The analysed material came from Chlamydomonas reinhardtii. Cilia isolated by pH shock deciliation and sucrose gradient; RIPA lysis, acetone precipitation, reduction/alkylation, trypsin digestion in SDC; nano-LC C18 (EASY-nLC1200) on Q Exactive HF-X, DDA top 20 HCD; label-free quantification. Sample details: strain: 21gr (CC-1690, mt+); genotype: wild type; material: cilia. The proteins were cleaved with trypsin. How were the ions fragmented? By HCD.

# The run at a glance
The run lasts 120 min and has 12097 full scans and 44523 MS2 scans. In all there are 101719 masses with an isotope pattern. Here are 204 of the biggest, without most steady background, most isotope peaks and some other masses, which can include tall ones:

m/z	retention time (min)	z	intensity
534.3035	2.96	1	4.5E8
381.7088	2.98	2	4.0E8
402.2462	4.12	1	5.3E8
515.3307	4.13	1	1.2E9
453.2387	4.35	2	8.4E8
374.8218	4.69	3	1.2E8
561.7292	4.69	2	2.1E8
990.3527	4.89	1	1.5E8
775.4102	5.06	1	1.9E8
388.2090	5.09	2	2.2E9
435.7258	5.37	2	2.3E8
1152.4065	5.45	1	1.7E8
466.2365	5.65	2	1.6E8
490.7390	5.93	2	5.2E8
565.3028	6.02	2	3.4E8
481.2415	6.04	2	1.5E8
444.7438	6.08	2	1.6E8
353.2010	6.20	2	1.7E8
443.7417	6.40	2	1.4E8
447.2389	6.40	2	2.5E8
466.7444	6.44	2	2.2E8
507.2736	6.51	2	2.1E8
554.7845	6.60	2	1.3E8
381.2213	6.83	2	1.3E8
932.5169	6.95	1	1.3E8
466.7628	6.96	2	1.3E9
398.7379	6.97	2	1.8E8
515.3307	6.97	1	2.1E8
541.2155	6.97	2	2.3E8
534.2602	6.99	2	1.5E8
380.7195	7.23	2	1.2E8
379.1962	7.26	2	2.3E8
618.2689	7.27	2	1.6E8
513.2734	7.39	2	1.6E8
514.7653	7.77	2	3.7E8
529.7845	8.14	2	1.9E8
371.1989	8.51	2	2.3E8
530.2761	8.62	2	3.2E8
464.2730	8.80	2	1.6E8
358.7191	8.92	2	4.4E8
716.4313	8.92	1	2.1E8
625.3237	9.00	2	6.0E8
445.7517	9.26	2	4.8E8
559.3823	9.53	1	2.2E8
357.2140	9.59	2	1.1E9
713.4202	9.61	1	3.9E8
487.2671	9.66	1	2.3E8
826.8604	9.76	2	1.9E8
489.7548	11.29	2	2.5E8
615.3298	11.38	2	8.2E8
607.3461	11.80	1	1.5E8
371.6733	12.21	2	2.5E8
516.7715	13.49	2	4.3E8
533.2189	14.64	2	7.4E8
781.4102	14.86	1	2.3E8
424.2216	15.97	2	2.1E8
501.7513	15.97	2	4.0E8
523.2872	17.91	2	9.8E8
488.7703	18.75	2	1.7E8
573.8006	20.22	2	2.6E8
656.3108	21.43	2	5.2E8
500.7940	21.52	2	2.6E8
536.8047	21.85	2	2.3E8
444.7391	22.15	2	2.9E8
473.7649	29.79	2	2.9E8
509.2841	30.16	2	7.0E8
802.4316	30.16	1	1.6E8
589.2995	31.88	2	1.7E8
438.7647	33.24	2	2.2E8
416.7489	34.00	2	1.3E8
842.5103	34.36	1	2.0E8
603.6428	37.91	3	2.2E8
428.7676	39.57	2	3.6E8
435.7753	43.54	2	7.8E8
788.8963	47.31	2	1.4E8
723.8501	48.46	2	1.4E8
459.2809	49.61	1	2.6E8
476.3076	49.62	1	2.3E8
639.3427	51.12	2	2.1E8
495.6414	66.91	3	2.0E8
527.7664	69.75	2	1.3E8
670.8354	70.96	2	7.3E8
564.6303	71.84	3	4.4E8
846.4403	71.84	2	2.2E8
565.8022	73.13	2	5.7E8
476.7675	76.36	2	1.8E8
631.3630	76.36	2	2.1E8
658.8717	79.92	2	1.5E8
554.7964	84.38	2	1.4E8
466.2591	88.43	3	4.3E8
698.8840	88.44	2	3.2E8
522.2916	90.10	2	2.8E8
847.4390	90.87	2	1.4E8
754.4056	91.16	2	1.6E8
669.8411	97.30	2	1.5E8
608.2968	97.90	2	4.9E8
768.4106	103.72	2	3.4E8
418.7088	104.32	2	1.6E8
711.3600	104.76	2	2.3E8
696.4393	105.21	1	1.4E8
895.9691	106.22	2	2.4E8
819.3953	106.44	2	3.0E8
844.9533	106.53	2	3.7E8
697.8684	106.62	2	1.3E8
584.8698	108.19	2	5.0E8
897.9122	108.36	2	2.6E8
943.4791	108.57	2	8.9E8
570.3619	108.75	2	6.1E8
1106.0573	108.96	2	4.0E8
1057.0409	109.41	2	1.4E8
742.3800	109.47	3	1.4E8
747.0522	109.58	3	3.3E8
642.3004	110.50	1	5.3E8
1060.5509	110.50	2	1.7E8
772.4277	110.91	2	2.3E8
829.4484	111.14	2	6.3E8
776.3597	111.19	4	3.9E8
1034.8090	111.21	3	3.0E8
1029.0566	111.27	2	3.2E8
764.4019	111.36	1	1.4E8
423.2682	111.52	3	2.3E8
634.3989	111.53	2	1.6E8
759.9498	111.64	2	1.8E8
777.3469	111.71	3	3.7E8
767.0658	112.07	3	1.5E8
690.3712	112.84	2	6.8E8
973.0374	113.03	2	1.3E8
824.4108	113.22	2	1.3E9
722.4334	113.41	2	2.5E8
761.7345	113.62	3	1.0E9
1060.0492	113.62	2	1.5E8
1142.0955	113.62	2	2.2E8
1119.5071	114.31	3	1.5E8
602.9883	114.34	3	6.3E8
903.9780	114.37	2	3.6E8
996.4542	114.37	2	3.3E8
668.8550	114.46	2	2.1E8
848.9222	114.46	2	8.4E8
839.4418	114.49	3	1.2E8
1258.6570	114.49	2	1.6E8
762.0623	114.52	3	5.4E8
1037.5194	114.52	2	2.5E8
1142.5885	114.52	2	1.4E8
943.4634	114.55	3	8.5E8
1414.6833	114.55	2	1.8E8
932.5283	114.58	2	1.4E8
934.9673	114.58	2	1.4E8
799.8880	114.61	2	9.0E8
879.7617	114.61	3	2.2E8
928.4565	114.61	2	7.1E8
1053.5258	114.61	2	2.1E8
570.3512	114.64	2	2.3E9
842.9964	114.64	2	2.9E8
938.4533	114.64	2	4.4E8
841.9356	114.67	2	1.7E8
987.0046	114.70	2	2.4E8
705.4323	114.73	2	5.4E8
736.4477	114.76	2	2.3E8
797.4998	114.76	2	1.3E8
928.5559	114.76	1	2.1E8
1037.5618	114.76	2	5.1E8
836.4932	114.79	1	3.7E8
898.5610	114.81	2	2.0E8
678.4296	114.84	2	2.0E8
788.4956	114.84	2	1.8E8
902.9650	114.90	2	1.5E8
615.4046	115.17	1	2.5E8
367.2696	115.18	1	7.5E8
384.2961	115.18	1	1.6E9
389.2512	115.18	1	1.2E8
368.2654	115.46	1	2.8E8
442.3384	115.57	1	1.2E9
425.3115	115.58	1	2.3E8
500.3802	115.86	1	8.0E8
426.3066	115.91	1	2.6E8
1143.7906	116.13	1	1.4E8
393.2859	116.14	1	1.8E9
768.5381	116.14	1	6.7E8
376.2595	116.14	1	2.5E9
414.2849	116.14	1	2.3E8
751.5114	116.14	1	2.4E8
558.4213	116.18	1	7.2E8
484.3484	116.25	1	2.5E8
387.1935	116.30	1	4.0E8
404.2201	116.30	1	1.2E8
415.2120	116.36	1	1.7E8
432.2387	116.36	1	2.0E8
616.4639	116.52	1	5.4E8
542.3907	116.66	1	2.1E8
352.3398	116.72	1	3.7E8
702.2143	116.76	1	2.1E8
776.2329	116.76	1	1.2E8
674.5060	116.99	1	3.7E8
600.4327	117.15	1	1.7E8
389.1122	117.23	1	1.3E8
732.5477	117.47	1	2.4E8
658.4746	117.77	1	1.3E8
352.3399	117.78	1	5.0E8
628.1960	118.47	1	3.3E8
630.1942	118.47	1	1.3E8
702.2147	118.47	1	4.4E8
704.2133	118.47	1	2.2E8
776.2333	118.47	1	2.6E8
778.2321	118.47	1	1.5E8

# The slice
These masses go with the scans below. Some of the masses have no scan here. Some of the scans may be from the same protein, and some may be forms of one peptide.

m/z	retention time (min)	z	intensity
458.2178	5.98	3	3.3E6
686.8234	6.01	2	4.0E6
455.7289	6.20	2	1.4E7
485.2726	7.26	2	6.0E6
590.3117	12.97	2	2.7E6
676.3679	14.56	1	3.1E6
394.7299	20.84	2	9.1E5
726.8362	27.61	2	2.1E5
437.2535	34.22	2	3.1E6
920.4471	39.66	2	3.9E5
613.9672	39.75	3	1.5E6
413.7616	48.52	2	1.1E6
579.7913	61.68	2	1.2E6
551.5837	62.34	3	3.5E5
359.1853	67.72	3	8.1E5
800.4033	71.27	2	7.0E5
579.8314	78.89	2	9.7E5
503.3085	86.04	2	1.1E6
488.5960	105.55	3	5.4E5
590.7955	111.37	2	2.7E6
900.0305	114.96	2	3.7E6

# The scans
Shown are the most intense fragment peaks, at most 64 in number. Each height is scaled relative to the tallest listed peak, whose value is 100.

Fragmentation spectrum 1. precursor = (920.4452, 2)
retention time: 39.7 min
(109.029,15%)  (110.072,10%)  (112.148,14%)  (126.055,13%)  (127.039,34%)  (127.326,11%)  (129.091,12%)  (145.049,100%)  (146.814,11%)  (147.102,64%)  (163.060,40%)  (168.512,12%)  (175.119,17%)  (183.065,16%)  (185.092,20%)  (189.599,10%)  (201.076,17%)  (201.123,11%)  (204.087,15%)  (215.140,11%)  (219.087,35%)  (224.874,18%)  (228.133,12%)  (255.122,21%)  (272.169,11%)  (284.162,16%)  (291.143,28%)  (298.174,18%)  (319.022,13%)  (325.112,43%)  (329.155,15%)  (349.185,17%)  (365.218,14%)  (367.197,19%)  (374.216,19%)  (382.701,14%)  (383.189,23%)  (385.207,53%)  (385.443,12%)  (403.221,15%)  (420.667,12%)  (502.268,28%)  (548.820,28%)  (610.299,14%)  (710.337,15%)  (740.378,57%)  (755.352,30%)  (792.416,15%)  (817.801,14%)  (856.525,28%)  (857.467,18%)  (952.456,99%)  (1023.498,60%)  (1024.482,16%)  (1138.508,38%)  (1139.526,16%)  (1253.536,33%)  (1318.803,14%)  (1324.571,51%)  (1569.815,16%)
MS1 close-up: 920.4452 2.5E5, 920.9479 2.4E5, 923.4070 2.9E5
What it could be:
1. LSTTLADDAPDTHGAAQR, probability 99%
Protein: Uncharacterized protein (CHLRE_01g001100v5, A0A2K3E4N7)
Fragment annotation: 175.119 -> y1 | 374.216 -> y3 | 502.268 -> y5 | 740.378 -> y7 | 952.456 -> y9 | 1023.498 -> y10 | 1138.508 -> y11 | 1253.536 -> y12 | 1324.571 -> y13 | 201.123 -> b2 | 403.221 -> b4 | 710.337 -> y14-H2O^2 | 284.162 -> b3-H2O | 385.207 -> b4-H2O | 110.072 -> imm. H

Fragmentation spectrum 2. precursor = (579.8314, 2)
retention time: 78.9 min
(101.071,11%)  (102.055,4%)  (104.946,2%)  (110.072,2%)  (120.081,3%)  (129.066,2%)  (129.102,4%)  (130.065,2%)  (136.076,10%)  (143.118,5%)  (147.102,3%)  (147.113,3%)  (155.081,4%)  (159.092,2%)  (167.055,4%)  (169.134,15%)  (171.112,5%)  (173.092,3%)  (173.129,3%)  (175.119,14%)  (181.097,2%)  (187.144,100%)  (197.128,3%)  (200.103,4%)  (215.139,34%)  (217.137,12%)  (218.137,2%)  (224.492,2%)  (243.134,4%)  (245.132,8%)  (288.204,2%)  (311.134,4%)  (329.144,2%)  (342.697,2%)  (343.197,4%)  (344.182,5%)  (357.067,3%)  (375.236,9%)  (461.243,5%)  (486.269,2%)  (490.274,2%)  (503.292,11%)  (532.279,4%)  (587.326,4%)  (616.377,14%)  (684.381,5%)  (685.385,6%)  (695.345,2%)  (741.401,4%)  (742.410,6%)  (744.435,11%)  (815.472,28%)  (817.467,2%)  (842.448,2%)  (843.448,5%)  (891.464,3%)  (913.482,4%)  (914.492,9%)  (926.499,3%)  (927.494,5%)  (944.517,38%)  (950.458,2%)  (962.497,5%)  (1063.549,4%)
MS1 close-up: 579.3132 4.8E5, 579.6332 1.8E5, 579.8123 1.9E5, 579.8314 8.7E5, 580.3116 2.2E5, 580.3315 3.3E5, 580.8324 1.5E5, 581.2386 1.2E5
What it could be:
1. TLEAQLQSLR, probability 99%
Protein: Uncharacterized protein (CHLRE_01g001100v5, A0A2K3E4N7)
Fragment annotation: 175.119 -> y1 | 288.204 -> y2 | 375.236 -> y3 | 503.292 -> y4 | 616.377 -> y5 | 744.435 -> y6 | 815.472 -> y7 | 944.517 -> y8 | 215.139 -> b2 | 344.182 -> b3 | 486.269 -> y4-NH3 | 926.499 -> y8-H2O | 927.494 -> y8-NH3 | 197.128 -> b2-H2O | 187.144 -> a2 | 200.103 -> int. AQ | 243.134 -> int. LE | 311.134 -> int. EAQ-H2O | 329.144 -> int. EAQ | 101.071 -> imm. Q | 102.055 -> imm. E
Looks chimeric with: LMATGPPPFAR (2+, m/z 579.31): 245.132 -> b2 | 490.274 -> y4 | 587.326 -> y5 | 684.381 -> y6 | 741.401 -> y7 | 842.448 -> y8

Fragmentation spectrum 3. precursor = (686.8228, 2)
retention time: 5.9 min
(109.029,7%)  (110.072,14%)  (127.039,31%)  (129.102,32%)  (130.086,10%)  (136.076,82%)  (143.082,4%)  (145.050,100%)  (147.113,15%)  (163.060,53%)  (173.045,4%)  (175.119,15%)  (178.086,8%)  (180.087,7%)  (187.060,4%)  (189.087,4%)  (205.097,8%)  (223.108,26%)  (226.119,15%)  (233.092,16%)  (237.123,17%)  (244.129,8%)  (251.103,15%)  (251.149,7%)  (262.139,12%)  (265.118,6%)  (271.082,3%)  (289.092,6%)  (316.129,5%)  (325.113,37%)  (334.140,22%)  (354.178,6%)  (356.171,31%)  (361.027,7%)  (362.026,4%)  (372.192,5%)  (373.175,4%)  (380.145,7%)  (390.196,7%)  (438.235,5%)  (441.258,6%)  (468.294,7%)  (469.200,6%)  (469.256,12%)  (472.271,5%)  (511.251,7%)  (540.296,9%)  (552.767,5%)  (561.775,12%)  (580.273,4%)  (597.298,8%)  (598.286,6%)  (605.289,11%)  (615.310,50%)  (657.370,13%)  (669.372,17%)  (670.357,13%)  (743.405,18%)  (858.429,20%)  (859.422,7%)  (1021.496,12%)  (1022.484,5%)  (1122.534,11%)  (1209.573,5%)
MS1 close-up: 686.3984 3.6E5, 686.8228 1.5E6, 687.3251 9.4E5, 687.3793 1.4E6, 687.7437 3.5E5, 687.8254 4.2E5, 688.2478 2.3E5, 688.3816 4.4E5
What it could be:
1. YSTYDKPQQDK, probability 99%
Protein: Uncharacterized protein (CHLRE_17g700200v5, A0A2K3CNV7)
Fragment annotation: 147.113 -> y1 | 262.139 -> y2 | 390.196 -> y3 | 615.310 -> y5 | 743.405 -> y6 | 858.429 -> y7 | 1021.496 -> y8 | 511.251 -> y8^2 | 1122.534 -> y9 | 561.775 -> y9^2 | 1209.573 -> y10 | 605.289 -> y10^2 | 251.103 -> b2 | 129.102 -> y1-H2O | 130.086 -> y1-NH3 | 244.129 -> y2-H2O | 372.192 -> y3-H2O | 373.175 -> y3-NH3 | 597.298 -> y5-H2O | 598.286 -> y5-NH3 | 552.767 -> y9-H2O^2 | 233.092 -> b2-H2O | 334.140 -> b3-H2O | 223.108 -> a2 | 189.087 -> int. ST | 226.119 -> int. PQ | 237.123 -> int. TY-CO | 265.118 -> int. TY | 354.178 -> int. PQQ | 380.145 -> int. TYD | 469.200 -> int. PQQD | 136.076 -> imm. Y

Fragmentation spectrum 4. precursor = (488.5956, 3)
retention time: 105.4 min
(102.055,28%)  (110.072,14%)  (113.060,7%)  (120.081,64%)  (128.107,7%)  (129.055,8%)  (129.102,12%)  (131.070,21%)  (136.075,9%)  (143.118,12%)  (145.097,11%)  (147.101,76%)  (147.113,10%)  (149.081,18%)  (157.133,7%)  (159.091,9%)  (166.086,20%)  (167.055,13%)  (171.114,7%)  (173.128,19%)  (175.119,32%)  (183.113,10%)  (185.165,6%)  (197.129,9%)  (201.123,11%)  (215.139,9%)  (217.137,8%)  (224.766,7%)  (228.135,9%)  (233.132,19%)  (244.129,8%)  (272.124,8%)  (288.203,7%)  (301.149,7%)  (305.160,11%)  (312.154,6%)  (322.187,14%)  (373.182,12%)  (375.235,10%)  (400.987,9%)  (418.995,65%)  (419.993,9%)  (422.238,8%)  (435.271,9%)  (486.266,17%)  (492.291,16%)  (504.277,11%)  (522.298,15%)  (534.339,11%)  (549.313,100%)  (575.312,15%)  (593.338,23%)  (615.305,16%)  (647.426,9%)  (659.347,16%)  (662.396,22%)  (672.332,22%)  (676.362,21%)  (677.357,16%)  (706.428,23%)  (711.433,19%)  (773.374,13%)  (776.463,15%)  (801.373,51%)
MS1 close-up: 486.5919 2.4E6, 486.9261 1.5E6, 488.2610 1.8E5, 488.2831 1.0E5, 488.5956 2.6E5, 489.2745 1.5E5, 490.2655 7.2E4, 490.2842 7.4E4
What it could be:
1. RSEIEGEIGGLFR via the M+1 peak, probability 99%
Protein: Uncharacterized protein (CHLRE_17g700200v5, A0A2K3CNV7)
Fragment annotation: 175.119 -> y1 | 322.187 -> y2 | 435.271 -> y3 | 492.291 -> y4 | 549.313 -> y5 | 662.396 -> y6 | 373.182 -> b3 | 486.266 -> b4 | 615.305 -> b5 | 672.332 -> b6 | 801.373 -> b7 | 305.160 -> y2-NH3 | 773.374 -> a7 | 228.135 -> int. IGG | 102.055 -> imm. E | 120.081 -> imm. F

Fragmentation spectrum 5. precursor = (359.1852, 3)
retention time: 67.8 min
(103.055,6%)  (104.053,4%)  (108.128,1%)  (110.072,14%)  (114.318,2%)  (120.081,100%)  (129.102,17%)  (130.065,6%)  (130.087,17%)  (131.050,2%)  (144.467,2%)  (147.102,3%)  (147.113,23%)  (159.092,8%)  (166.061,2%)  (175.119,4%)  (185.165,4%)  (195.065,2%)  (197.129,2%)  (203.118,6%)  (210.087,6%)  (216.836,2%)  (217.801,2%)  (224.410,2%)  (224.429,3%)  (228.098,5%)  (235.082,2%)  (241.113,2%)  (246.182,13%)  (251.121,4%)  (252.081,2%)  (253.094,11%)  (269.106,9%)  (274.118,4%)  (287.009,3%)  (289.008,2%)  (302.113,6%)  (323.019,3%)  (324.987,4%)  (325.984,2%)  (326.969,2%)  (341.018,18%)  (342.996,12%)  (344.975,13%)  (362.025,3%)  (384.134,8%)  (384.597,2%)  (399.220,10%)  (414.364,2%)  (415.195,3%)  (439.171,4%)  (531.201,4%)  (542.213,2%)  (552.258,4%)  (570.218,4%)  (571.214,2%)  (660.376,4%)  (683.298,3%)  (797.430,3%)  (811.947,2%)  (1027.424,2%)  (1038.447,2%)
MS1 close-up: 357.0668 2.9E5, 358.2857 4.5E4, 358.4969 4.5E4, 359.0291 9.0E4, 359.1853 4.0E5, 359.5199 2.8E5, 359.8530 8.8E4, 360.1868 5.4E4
What it could be:
1. FMHDWIVK, probability 98%
Protein: Uncharacterized protein (CHLRE_17g700200v5, A0A2K3CNV7)
Fragment annotation: 147.113 -> y1 | 246.182 -> y2 | 660.376 -> y5 | 797.430 -> y6 | 399.220 -> y6^2 | 531.201 -> b4 | 129.102 -> y1-H2O | 130.087 -> y1-NH3 | 251.121 -> a2 | 241.113 -> int. MH-CO | 253.094 -> int. HD | 269.106 -> int. MH | 274.118 -> int. DW-CO | 302.113 -> int. DW | 384.134 -> int. MHD | 415.195 -> int. DWI | 439.171 -> int. HDW | 552.258 -> int. HDWI | 104.053 -> imm. M | 110.072 -> imm. H | 120.081 -> imm. F | 159.092 -> imm. W

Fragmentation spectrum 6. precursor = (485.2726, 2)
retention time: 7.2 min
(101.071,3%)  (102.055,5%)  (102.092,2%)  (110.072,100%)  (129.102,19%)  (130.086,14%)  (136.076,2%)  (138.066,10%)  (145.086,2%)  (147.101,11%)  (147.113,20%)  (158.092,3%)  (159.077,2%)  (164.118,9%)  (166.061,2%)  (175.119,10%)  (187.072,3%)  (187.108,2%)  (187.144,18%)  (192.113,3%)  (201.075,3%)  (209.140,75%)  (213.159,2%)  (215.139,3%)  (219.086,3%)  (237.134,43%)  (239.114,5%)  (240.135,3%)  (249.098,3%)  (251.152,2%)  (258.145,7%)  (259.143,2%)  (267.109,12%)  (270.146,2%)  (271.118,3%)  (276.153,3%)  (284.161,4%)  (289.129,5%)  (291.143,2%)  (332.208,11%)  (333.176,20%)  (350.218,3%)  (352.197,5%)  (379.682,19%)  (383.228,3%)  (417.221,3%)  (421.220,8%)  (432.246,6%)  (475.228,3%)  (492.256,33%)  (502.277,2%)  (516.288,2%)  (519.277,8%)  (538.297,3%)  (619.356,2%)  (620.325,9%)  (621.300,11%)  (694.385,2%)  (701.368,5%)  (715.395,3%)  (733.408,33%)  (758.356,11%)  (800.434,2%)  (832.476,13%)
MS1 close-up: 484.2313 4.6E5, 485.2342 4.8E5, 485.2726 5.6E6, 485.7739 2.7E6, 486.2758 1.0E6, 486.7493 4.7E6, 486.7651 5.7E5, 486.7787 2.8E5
What it could be:
1. HVLTSVGEK, probability 99%
Protein: EF-hand domain-containing protein (CHLRE_03g150300v5, A8J2Q0)
Fragment annotation: 147.113 -> y1 | 276.153 -> y2 | 333.176 -> y3 | 432.246 -> y4 | 519.277 -> y5 | 620.325 -> y6 | 733.408 -> y7 | 832.476 -> y8 | 237.134 -> b2 | 350.218 -> b3 | 538.297 -> b5 | 694.385 -> b7 | 129.102 -> y1-H2O | 130.086 -> y1-NH3 | 258.145 -> y2-H2O | 715.395 -> y7-H2O | 332.208 -> b3-H2O | 619.356 -> b6-H2O | 209.140 -> a2 | 159.077 -> int. GE-CO | 187.072 -> int. GE | 187.108 -> int. SV | 187.144 -> int. LT-CO | 213.159 -> int. VL | 215.139 -> int. LT | 102.055 -> imm. E | 110.072 -> imm. H

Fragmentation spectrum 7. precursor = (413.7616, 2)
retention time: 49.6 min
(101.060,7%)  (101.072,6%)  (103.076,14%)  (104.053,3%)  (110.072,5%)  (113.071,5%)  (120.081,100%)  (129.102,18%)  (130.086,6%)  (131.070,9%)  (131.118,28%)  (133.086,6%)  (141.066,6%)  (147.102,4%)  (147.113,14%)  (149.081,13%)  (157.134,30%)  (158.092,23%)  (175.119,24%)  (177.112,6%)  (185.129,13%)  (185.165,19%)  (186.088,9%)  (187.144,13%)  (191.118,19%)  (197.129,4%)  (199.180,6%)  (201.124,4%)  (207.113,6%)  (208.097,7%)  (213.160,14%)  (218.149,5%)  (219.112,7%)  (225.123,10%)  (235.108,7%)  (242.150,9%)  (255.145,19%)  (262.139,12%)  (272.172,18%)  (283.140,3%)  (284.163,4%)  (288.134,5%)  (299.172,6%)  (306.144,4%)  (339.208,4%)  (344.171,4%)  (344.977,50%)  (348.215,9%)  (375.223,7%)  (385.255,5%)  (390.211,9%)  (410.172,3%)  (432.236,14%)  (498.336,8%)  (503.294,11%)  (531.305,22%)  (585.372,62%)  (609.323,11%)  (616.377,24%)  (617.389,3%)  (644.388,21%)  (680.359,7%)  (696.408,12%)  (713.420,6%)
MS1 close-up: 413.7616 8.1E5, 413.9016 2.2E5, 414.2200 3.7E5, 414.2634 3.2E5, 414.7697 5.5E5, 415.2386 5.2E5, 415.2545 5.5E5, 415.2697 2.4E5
What it could be:
1. LQSLLPR, probability 99%
Protein: Uncharacterized protein (CHLRE_17g700200v5, A0A2K3CNV7)
Fragment annotation: 175.119 -> y1 | 272.172 -> y2 | 385.255 -> y3 | 498.336 -> y4 | 585.372 -> y5 | 713.420 -> y6 | 242.150 -> b2 | 158.092 -> y1-NH3 | 255.145 -> y2-NH3 | 696.408 -> y6-NH3 | 348.215 -> y6-H2O^2 | 225.123 -> b2-NH3 | 101.072 -> imm. Q

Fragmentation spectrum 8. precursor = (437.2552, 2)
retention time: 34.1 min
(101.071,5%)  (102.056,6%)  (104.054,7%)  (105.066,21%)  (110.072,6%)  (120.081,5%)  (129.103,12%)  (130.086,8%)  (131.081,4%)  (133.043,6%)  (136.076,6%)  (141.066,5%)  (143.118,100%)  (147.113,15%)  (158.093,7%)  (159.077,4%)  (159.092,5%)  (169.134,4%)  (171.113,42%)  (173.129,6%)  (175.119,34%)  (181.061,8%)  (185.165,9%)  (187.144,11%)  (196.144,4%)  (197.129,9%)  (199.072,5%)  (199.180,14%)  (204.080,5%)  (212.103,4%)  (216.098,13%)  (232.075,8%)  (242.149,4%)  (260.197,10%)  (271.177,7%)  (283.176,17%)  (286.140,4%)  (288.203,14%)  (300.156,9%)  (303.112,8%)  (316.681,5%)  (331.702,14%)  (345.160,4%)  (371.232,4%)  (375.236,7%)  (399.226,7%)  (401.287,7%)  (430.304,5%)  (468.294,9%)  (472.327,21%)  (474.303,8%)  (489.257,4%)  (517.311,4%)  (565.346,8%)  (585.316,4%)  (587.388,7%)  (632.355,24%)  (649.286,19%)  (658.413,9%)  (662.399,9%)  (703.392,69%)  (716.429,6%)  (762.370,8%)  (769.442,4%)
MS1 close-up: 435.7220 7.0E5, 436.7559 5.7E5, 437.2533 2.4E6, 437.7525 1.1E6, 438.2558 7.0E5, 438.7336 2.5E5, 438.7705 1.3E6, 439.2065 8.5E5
What it could be:
1. AVAC(cam)ALLR, probability 99%
Protein: Uncharacterized protein (CHLRE_16g680342v5, A0A2K3CVY4)
Fragment annotation: 175.119 -> y1 | 288.203 -> y2 | 401.287 -> y3 | 472.327 -> y4 | 632.355 -> y5 | 316.681 -> y5^2 | 703.392 -> y6 | 171.113 -> b2 | 242.149 -> b3 | 158.093 -> y1-NH3 | 271.177 -> y2-NH3 | 143.118 -> a2 | 204.080 -> int. AC(cam)-CO | 232.075 -> int. AC(cam) | 303.112 -> int. AC(cam)A | 345.160 -> int. C(cam)AL | 133.043 -> imm. C(cam)

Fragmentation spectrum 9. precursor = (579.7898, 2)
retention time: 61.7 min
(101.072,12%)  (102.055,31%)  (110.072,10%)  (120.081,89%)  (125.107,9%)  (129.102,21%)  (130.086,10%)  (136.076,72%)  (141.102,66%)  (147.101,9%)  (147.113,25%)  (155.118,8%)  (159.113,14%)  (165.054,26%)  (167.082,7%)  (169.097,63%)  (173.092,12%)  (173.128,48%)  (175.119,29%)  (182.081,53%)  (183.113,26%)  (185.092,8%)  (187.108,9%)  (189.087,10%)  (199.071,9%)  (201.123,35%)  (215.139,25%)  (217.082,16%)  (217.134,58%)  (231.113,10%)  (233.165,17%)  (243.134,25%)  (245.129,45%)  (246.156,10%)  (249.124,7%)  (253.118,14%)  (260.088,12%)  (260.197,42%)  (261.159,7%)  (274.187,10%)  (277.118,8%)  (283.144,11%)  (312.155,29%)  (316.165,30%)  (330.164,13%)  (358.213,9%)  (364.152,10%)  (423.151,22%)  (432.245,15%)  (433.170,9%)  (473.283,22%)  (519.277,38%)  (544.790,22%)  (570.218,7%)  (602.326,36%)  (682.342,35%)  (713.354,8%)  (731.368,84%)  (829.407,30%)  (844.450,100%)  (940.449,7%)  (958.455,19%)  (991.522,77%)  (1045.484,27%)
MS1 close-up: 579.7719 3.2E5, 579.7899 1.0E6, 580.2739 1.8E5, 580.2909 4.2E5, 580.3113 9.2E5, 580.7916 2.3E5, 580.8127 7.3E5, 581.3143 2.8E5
What it could be:
1. LSEFYSGDIK, probability 99%
Protein: Uncharacterized protein (CHLRE_16g680342v5, A0A2K3CVY4)
Fragment annotation: 147.113 -> y1 | 260.197 -> y2 | 432.245 -> y4 | 519.277 -> y5 | 682.342 -> y6 | 829.407 -> y7 | 958.455 -> y8 | 1045.484 -> y9 | 201.123 -> b2 | 330.164 -> b3 | 129.102 -> y1-H2O | 130.086 -> y1-NH3 | 940.449 -> y8-H2O | 183.113 -> b2-H2O | 312.155 -> b3-H2O | 173.128 -> a2 | 260.088 -> int. SGD | 364.152 -> int. SEF | 423.151 -> int. YSGD | 102.055 -> imm. E | 120.081 -> imm. F | 136.076 -> imm. Y
Looks chimeric with: APFLEEQVAR (2+, m/z 580.31): 169.097 -> b2 | 175.119 -> y1 | 246.156 -> y2 | 316.165 -> b3 | 473.283 -> y4 | 602.326 -> y5 | 731.368 -> y6 | 844.450 -> y7 | 991.522 -> y8

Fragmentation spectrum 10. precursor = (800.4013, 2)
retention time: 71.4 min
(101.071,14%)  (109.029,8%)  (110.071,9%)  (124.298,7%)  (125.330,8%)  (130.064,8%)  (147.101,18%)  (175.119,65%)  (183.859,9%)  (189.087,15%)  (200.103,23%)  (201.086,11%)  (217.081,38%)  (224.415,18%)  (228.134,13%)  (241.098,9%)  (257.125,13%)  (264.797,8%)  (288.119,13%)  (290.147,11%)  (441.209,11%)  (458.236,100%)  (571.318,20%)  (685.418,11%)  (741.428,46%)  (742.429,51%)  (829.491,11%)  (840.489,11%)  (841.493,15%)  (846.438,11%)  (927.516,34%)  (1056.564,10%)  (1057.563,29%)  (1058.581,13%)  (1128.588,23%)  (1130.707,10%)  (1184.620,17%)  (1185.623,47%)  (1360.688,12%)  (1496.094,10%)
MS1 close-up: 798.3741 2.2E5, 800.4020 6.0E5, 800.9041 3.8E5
What it could be:
1. TDAQGAESVGLLPADR, probability 99%
Protein: Uncharacterized protein (CHLRE_17g700200v5, A0A2K3CNV7)
Fragment annotation: 175.119 -> y1 | 290.147 -> y2 | 458.236 -> y4 | 571.318 -> y5 | 741.428 -> y7 | 840.489 -> y8 | 927.516 -> y9 | 1056.564 -> y10 | 1184.620 -> y12 | 217.081 -> b2 | 288.119 -> b3 | 441.209 -> y4-NH3 | 189.087 -> a2 | 200.103 -> int. AQ | 201.086 -> int. AE | 257.125 -> int. AQG | 101.071 -> imm. Q

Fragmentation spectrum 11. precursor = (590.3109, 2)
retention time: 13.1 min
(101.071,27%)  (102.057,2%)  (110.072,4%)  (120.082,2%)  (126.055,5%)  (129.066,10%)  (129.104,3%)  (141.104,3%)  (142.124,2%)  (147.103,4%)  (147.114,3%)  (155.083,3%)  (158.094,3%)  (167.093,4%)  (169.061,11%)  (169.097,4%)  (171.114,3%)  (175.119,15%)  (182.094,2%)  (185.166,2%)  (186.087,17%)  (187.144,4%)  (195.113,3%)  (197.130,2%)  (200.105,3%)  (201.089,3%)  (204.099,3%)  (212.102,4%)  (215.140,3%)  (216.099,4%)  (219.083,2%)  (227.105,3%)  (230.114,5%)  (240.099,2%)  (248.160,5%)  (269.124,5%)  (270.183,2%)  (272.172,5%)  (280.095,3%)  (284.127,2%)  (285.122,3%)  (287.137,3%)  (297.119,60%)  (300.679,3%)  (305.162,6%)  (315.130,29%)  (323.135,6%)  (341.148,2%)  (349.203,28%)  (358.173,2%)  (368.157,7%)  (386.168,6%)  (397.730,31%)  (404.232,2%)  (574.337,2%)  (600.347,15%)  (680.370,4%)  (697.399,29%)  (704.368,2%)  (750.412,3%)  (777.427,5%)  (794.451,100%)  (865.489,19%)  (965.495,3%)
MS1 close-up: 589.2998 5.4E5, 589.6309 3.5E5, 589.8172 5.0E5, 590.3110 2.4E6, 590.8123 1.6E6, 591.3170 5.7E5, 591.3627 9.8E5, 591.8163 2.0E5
What it could be:
1. EGQAPPPNITR, probability 99%
Protein: Uncharacterized protein (CHLRE_16g680342v5, A0A2K3CVY4)
Fragment annotation: 175.119 -> y1 | 600.347 -> y5 | 300.679 -> y5^2 | 697.399 -> y6 | 349.203 -> y6^2 | 794.451 -> y7 | 397.730 -> y7^2 | 865.489 -> y8 | 315.130 -> b3 | 386.168 -> b4 | 158.094 -> y1-NH3 | 680.370 -> y6-NH3 | 777.427 -> y7-NH3 | 169.061 -> b2-H2O | 297.119 -> b3-H2O | 368.157 -> b4-H2O | 102.057 -> a1 | 287.137 -> a3 | 358.173 -> a4 | 141.104 -> int. AP-CO | 169.097 -> int. AP | 186.087 -> int. GQ | 187.144 -> int. IT-CO | 195.113 -> int. PP | 197.130 -> int. IT-H2O | 200.105 -> int. QA | 212.102 -> int. PN | 215.140 -> int. IT | 101.071 -> imm. Q

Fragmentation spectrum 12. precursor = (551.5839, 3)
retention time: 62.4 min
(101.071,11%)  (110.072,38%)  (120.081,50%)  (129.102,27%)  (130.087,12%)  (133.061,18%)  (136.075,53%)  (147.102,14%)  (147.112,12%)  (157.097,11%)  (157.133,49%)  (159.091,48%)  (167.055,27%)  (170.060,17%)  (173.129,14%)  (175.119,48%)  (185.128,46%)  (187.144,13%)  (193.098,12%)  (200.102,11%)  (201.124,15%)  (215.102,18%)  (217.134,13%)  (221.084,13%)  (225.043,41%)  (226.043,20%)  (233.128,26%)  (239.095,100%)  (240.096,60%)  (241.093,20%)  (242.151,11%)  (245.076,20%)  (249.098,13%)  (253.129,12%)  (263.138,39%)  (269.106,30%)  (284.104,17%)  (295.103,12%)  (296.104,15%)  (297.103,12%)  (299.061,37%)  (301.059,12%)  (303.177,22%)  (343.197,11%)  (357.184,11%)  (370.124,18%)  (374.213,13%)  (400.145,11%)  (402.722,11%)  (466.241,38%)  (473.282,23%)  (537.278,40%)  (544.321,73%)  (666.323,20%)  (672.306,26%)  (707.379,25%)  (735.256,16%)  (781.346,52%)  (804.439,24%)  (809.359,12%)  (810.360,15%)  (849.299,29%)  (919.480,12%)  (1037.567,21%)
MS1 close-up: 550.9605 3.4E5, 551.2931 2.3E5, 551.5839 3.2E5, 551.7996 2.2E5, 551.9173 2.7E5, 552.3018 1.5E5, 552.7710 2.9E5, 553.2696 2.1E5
What it could be:
1. MHMDGYNPYAVAQR, probability 99%
Protein: Uncharacterized protein (CHLRE_17g700200v5, A0A2K3CNV7)
Fragment annotation: 175.119 -> y1 | 303.177 -> y2 | 374.213 -> y3 | 473.282 -> y4 | 544.321 -> y5 | 707.379 -> y6 | 804.439 -> y7 | 402.722 -> y7^2 | 269.106 -> b2 | 400.145 -> b3 | 735.256 -> b6 | 849.299 -> b7 | 357.184 -> y3-NH3 | 242.151 -> int. AVA | 101.071 -> imm. Q | 110.072 -> imm. H | 136.075 -> imm. Y

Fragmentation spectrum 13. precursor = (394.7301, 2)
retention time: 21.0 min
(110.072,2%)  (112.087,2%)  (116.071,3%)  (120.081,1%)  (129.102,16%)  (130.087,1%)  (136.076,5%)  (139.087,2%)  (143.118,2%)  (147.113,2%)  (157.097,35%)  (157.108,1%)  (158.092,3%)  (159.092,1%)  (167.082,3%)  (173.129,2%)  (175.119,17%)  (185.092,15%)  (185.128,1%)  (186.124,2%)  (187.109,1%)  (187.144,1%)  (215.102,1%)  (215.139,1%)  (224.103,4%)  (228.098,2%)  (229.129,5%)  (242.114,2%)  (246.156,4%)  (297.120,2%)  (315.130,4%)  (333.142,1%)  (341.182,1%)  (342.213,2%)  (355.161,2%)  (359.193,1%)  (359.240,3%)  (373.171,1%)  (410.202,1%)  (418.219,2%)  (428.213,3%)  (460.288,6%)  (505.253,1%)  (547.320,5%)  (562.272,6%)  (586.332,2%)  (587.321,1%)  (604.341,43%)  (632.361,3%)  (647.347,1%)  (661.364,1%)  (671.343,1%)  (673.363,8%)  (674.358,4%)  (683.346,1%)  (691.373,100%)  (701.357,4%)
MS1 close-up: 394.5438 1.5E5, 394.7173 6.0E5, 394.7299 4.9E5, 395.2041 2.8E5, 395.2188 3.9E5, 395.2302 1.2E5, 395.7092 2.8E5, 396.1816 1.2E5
What it could be:
1. GVDVASIK, probability 75%
2. something else, probability 25%
Protein: Uncharacterized protein (CHLRE_17g700200v5, A0A2K3CNV7), if the peptide is right
Fragment annotation: 147.113 -> y1 | 632.361 -> y6 | 157.097 -> b2 | 130.087 -> y1-NH3 | 139.087 -> b2-H2O | 129.102 -> a2

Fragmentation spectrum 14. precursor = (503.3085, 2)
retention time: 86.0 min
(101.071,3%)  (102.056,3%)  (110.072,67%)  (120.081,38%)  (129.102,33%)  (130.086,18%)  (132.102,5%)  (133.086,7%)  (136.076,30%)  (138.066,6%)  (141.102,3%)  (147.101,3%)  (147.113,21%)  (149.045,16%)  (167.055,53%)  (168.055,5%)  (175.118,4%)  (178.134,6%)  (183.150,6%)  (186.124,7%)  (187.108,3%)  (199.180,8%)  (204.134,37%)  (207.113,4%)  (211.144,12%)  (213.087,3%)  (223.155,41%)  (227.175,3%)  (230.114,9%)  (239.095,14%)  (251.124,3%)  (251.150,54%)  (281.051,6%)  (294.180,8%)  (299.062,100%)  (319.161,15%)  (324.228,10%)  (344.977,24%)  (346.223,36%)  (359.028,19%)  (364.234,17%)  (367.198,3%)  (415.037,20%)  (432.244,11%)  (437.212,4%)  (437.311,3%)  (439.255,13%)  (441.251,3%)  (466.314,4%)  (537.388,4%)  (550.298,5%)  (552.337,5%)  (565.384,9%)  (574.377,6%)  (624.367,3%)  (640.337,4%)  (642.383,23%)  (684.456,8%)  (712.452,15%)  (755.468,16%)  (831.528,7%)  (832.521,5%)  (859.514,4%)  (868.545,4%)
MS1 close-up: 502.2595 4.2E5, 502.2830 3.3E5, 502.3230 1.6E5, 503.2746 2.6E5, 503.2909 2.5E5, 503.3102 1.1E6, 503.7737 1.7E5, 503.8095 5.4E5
What it could be:
1. HLLPLLDGK, probability 99%
Protein: Uncharacterized protein (CHLRE_16g680342v5, A0A2K3CVY4)
Fragment annotation: 147.113 -> y1 | 204.134 -> y2 | 319.161 -> y3 | 432.244 -> y4 | 642.383 -> y6 | 755.468 -> y7 | 868.545 -> y8 | 251.150 -> b2 | 364.234 -> b3 | 574.377 -> b5 | 129.102 -> y1-H2O | 130.086 -> y1-NH3 | 186.124 -> y2-H2O | 187.108 -> y2-NH3 | 624.367 -> y6-H2O | 346.223 -> b3-H2O | 223.155 -> a2 | 183.150 -> int. LP-CO | 199.180 -> int. LL-CO | 211.144 -> int. LP | 227.175 -> int. LL | 324.228 -> int. LLP | 437.311 -> int. LLPL | 439.255 -> int. PLLD | 110.072 -> imm. H
Looks chimeric with: RPVLVFFK (2+, m/z 503.32): 294.180 -> y2 | 441.251 -> y3 | 466.314 -> b4 | 565.384 -> b5 | 712.452 -> b6 | 859.514 -> b7

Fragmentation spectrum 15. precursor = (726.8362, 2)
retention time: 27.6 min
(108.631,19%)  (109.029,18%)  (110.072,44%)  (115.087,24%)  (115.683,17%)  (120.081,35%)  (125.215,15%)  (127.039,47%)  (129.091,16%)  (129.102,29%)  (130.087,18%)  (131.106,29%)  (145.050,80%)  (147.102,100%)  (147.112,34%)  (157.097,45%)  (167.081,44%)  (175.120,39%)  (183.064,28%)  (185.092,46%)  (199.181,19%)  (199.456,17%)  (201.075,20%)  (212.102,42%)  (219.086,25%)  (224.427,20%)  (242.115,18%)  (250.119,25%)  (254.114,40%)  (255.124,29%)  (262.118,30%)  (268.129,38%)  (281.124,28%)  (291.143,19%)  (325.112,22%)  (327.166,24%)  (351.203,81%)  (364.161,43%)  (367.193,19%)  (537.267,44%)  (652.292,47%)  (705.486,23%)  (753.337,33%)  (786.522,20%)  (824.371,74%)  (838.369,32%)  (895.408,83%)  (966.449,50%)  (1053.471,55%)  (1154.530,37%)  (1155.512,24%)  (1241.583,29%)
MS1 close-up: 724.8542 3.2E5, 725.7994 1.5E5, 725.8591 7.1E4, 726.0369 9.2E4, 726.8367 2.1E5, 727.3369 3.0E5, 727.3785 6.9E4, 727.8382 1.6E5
What it could be:
1. GGPSTSAAATDADGFK, probability 99%
Protein: Uncharacterized protein (CHLRE_01g001100v5, A0A2K3E4N7)
Fragment annotation: 147.112 -> y1 | 351.203 -> y3 | 537.267 -> y5 | 652.292 -> y6 | 753.337 -> y7 | 824.371 -> y8 | 895.408 -> y9 | 966.449 -> y10 | 1053.471 -> y11 | 1154.530 -> y12 | 212.102 -> b3 | 129.102 -> y1-H2O | 130.087 -> y1-NH3 | 281.124 -> b4-H2O | 242.115 -> int. GPS | 120.081 -> imm. F

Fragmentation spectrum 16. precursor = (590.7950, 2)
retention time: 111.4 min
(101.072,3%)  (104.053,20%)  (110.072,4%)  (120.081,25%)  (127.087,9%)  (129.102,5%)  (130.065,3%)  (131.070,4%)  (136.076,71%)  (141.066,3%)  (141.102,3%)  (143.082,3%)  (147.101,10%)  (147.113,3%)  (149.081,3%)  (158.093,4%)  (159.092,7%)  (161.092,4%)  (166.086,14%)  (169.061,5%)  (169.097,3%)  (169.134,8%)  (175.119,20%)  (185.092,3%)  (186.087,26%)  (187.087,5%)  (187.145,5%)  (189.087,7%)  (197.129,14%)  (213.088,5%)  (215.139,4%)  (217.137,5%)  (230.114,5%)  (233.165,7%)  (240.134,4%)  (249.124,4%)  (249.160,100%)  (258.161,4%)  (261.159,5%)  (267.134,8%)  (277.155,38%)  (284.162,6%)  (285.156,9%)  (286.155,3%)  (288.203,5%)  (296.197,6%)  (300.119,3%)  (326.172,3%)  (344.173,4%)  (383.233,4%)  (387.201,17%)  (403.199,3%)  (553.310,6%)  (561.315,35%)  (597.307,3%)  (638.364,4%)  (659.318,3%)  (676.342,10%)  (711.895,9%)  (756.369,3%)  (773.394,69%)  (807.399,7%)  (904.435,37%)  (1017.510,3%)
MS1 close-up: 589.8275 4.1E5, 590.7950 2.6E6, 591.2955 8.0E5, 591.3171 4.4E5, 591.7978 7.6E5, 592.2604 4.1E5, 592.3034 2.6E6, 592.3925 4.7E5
What it could be:
1. YIMPDSLWR, probability 99%
Protein: Uncharacterized protein (CHLRE_16g680342v5, A0A2K3CVY4)
Fragment annotation: 175.119 -> y1 | 561.315 -> y4 | 676.342 -> y5 | 773.394 -> y6 | 387.201 -> y6^2 | 904.435 -> y7 | 1017.510 -> y8 | 277.155 -> b2 | 158.093 -> y1-NH3 | 344.173 -> y2-NH3 | 659.318 -> y5-NH3 | 756.369 -> y6-NH3 | 249.160 -> a2 | 185.092 -> int. PD-CO | 213.088 -> int. PD | 300.119 -> int. PDS | 104.053 -> imm. M | 136.076 -> imm. Y | 159.092 -> imm. W

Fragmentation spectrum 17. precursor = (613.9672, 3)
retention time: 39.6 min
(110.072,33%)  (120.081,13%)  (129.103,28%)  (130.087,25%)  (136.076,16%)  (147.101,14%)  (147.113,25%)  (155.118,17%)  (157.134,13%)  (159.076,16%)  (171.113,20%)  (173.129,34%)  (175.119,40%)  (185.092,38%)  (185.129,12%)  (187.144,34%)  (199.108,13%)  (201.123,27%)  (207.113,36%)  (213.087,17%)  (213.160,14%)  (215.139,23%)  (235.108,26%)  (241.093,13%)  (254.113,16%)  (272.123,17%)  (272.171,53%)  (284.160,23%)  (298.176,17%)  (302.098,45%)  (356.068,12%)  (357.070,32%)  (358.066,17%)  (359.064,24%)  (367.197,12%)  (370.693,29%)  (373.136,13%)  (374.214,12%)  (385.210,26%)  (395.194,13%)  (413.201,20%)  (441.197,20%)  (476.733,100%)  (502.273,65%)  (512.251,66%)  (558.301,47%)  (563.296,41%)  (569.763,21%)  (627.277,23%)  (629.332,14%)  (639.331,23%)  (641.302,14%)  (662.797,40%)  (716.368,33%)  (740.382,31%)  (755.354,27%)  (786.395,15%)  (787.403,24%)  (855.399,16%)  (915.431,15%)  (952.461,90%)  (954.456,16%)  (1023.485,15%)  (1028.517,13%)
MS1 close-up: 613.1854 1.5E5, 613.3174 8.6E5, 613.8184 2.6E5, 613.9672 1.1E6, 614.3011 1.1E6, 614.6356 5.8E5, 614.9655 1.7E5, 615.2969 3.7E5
The same neutral mass as scan 1, in a different charge state and at about the same time. Recurring here: scan 1's b2, y1, y3, y5, y7 and y9.
What it could be:
1. LSTTLADDAPDTHGAAQR, probability 99%
Protein: Uncharacterized protein (CHLRE_01g001100v5, A0A2K3E4N7)
Fragment annotation: 175.119 -> y1 | 374.214 -> y3 | 502.273 -> y5 | 639.331 -> y6 | 740.382 -> y7 | 370.693 -> y7^2 | 855.399 -> y8 | 952.461 -> y9 | 476.733 -> y9^2 | 512.251 -> y10^2 | 569.763 -> y11^2 | 627.277 -> y12^2 | 662.797 -> y13^2 | 201.123 -> b2 | 284.160 -> b3-H2O | 385.210 -> b4-H2O | 173.129 -> a2 | 157.134 -> int. LA-CO | 185.092 -> int. PD-CO | 185.129 -> int. LA | 187.144 -> int. TL-CO | 213.087 -> int. PD | 215.139 -> int. TL | 302.098 -> int. ADD | 373.136 -> int. ADDA | 110.072 -> imm. H

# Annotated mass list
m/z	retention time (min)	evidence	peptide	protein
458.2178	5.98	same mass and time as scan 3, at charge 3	YSTYDKPQQDK	Uncharacterized protein (A0A2K3CNV7)
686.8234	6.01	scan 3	YSTYDKPQQDK	Uncharacterized protein (A0A2K3CNV7)
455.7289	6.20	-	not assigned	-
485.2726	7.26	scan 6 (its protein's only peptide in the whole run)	HVLTSVGEK	EF-hand domain-containing protein (A8J2Q0) (rests on one peptide)
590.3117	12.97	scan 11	EGQAPPPNITR	Uncharacterized protein (A0A2K3CVY4)
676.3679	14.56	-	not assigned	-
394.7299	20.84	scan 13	GVDVASIK (uncertain)	Uncharacterized protein (A0A2K3CNV7), if the peptide is right
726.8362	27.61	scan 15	GGPSTSAAATDADGFK	Uncharacterized protein (A0A2K3E4N7)
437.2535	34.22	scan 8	AVAC(cam)ALLR	Uncharacterized protein (A0A2K3CVY4)
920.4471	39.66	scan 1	LSTTLADDAPDTHGAAQR	Uncharacterized protein (A0A2K3E4N7)
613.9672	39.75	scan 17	LSTTLADDAPDTHGAAQR	Uncharacterized protein (A0A2K3E4N7)
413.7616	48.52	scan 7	LQSLLPR	Uncharacterized protein (A0A2K3CNV7)
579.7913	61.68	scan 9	LSEFYSGDIK	Uncharacterized protein (A0A2K3CVY4)
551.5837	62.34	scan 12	MHMDGYNPYAVAQR	Uncharacterized protein (A0A2K3CNV7)
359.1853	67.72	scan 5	FMHDWIVK	Uncharacterized protein (A0A2K3CNV7)
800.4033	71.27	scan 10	TDAQGAESVGLLPADR	Uncharacterized protein (A0A2K3CNV7)
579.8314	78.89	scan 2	TLEAQLQSLR	Uncharacterized protein (A0A2K3E4N7)
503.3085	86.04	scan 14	HLLPLLDGK	Uncharacterized protein (A0A2K3CVY4)
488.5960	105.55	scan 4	RSEIEGEIGGLFR via the M+1 peak	Uncharacterized protein (A0A2K3CNV7)
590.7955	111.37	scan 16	YIMPDSLWR	Uncharacterized protein (A0A2K3CVY4)
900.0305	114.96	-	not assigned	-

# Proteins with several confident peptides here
- Scans 1, 2, 15 and 17: 3 peptides of Uncharacterized protein (CHLRE_01g001100v5, A0A2K3E4N7). These scans cover residues 170-187, 345-354 and 654-669 of its 681 residues.
- Scans 3, 4, 5, 7, 10 and 12: 6 peptides of Uncharacterized protein (CHLRE_17g700200v5, A0A2K3CNV7). These scans cover residues 91-98, 106-119, 145-155, 230-242, 373-388 and 525-531 of its 539 residues. Scan 13 may belong here too.
- Scans 8, 9, 11, 14 and 16: 5 peptides of Uncharacterized protein (CHLRE_16g680342v5, A0A2K3CVY4). These scans cover residues 38-47, 53-63, 154-161, 309-317 and 491-499 of its 585 residues.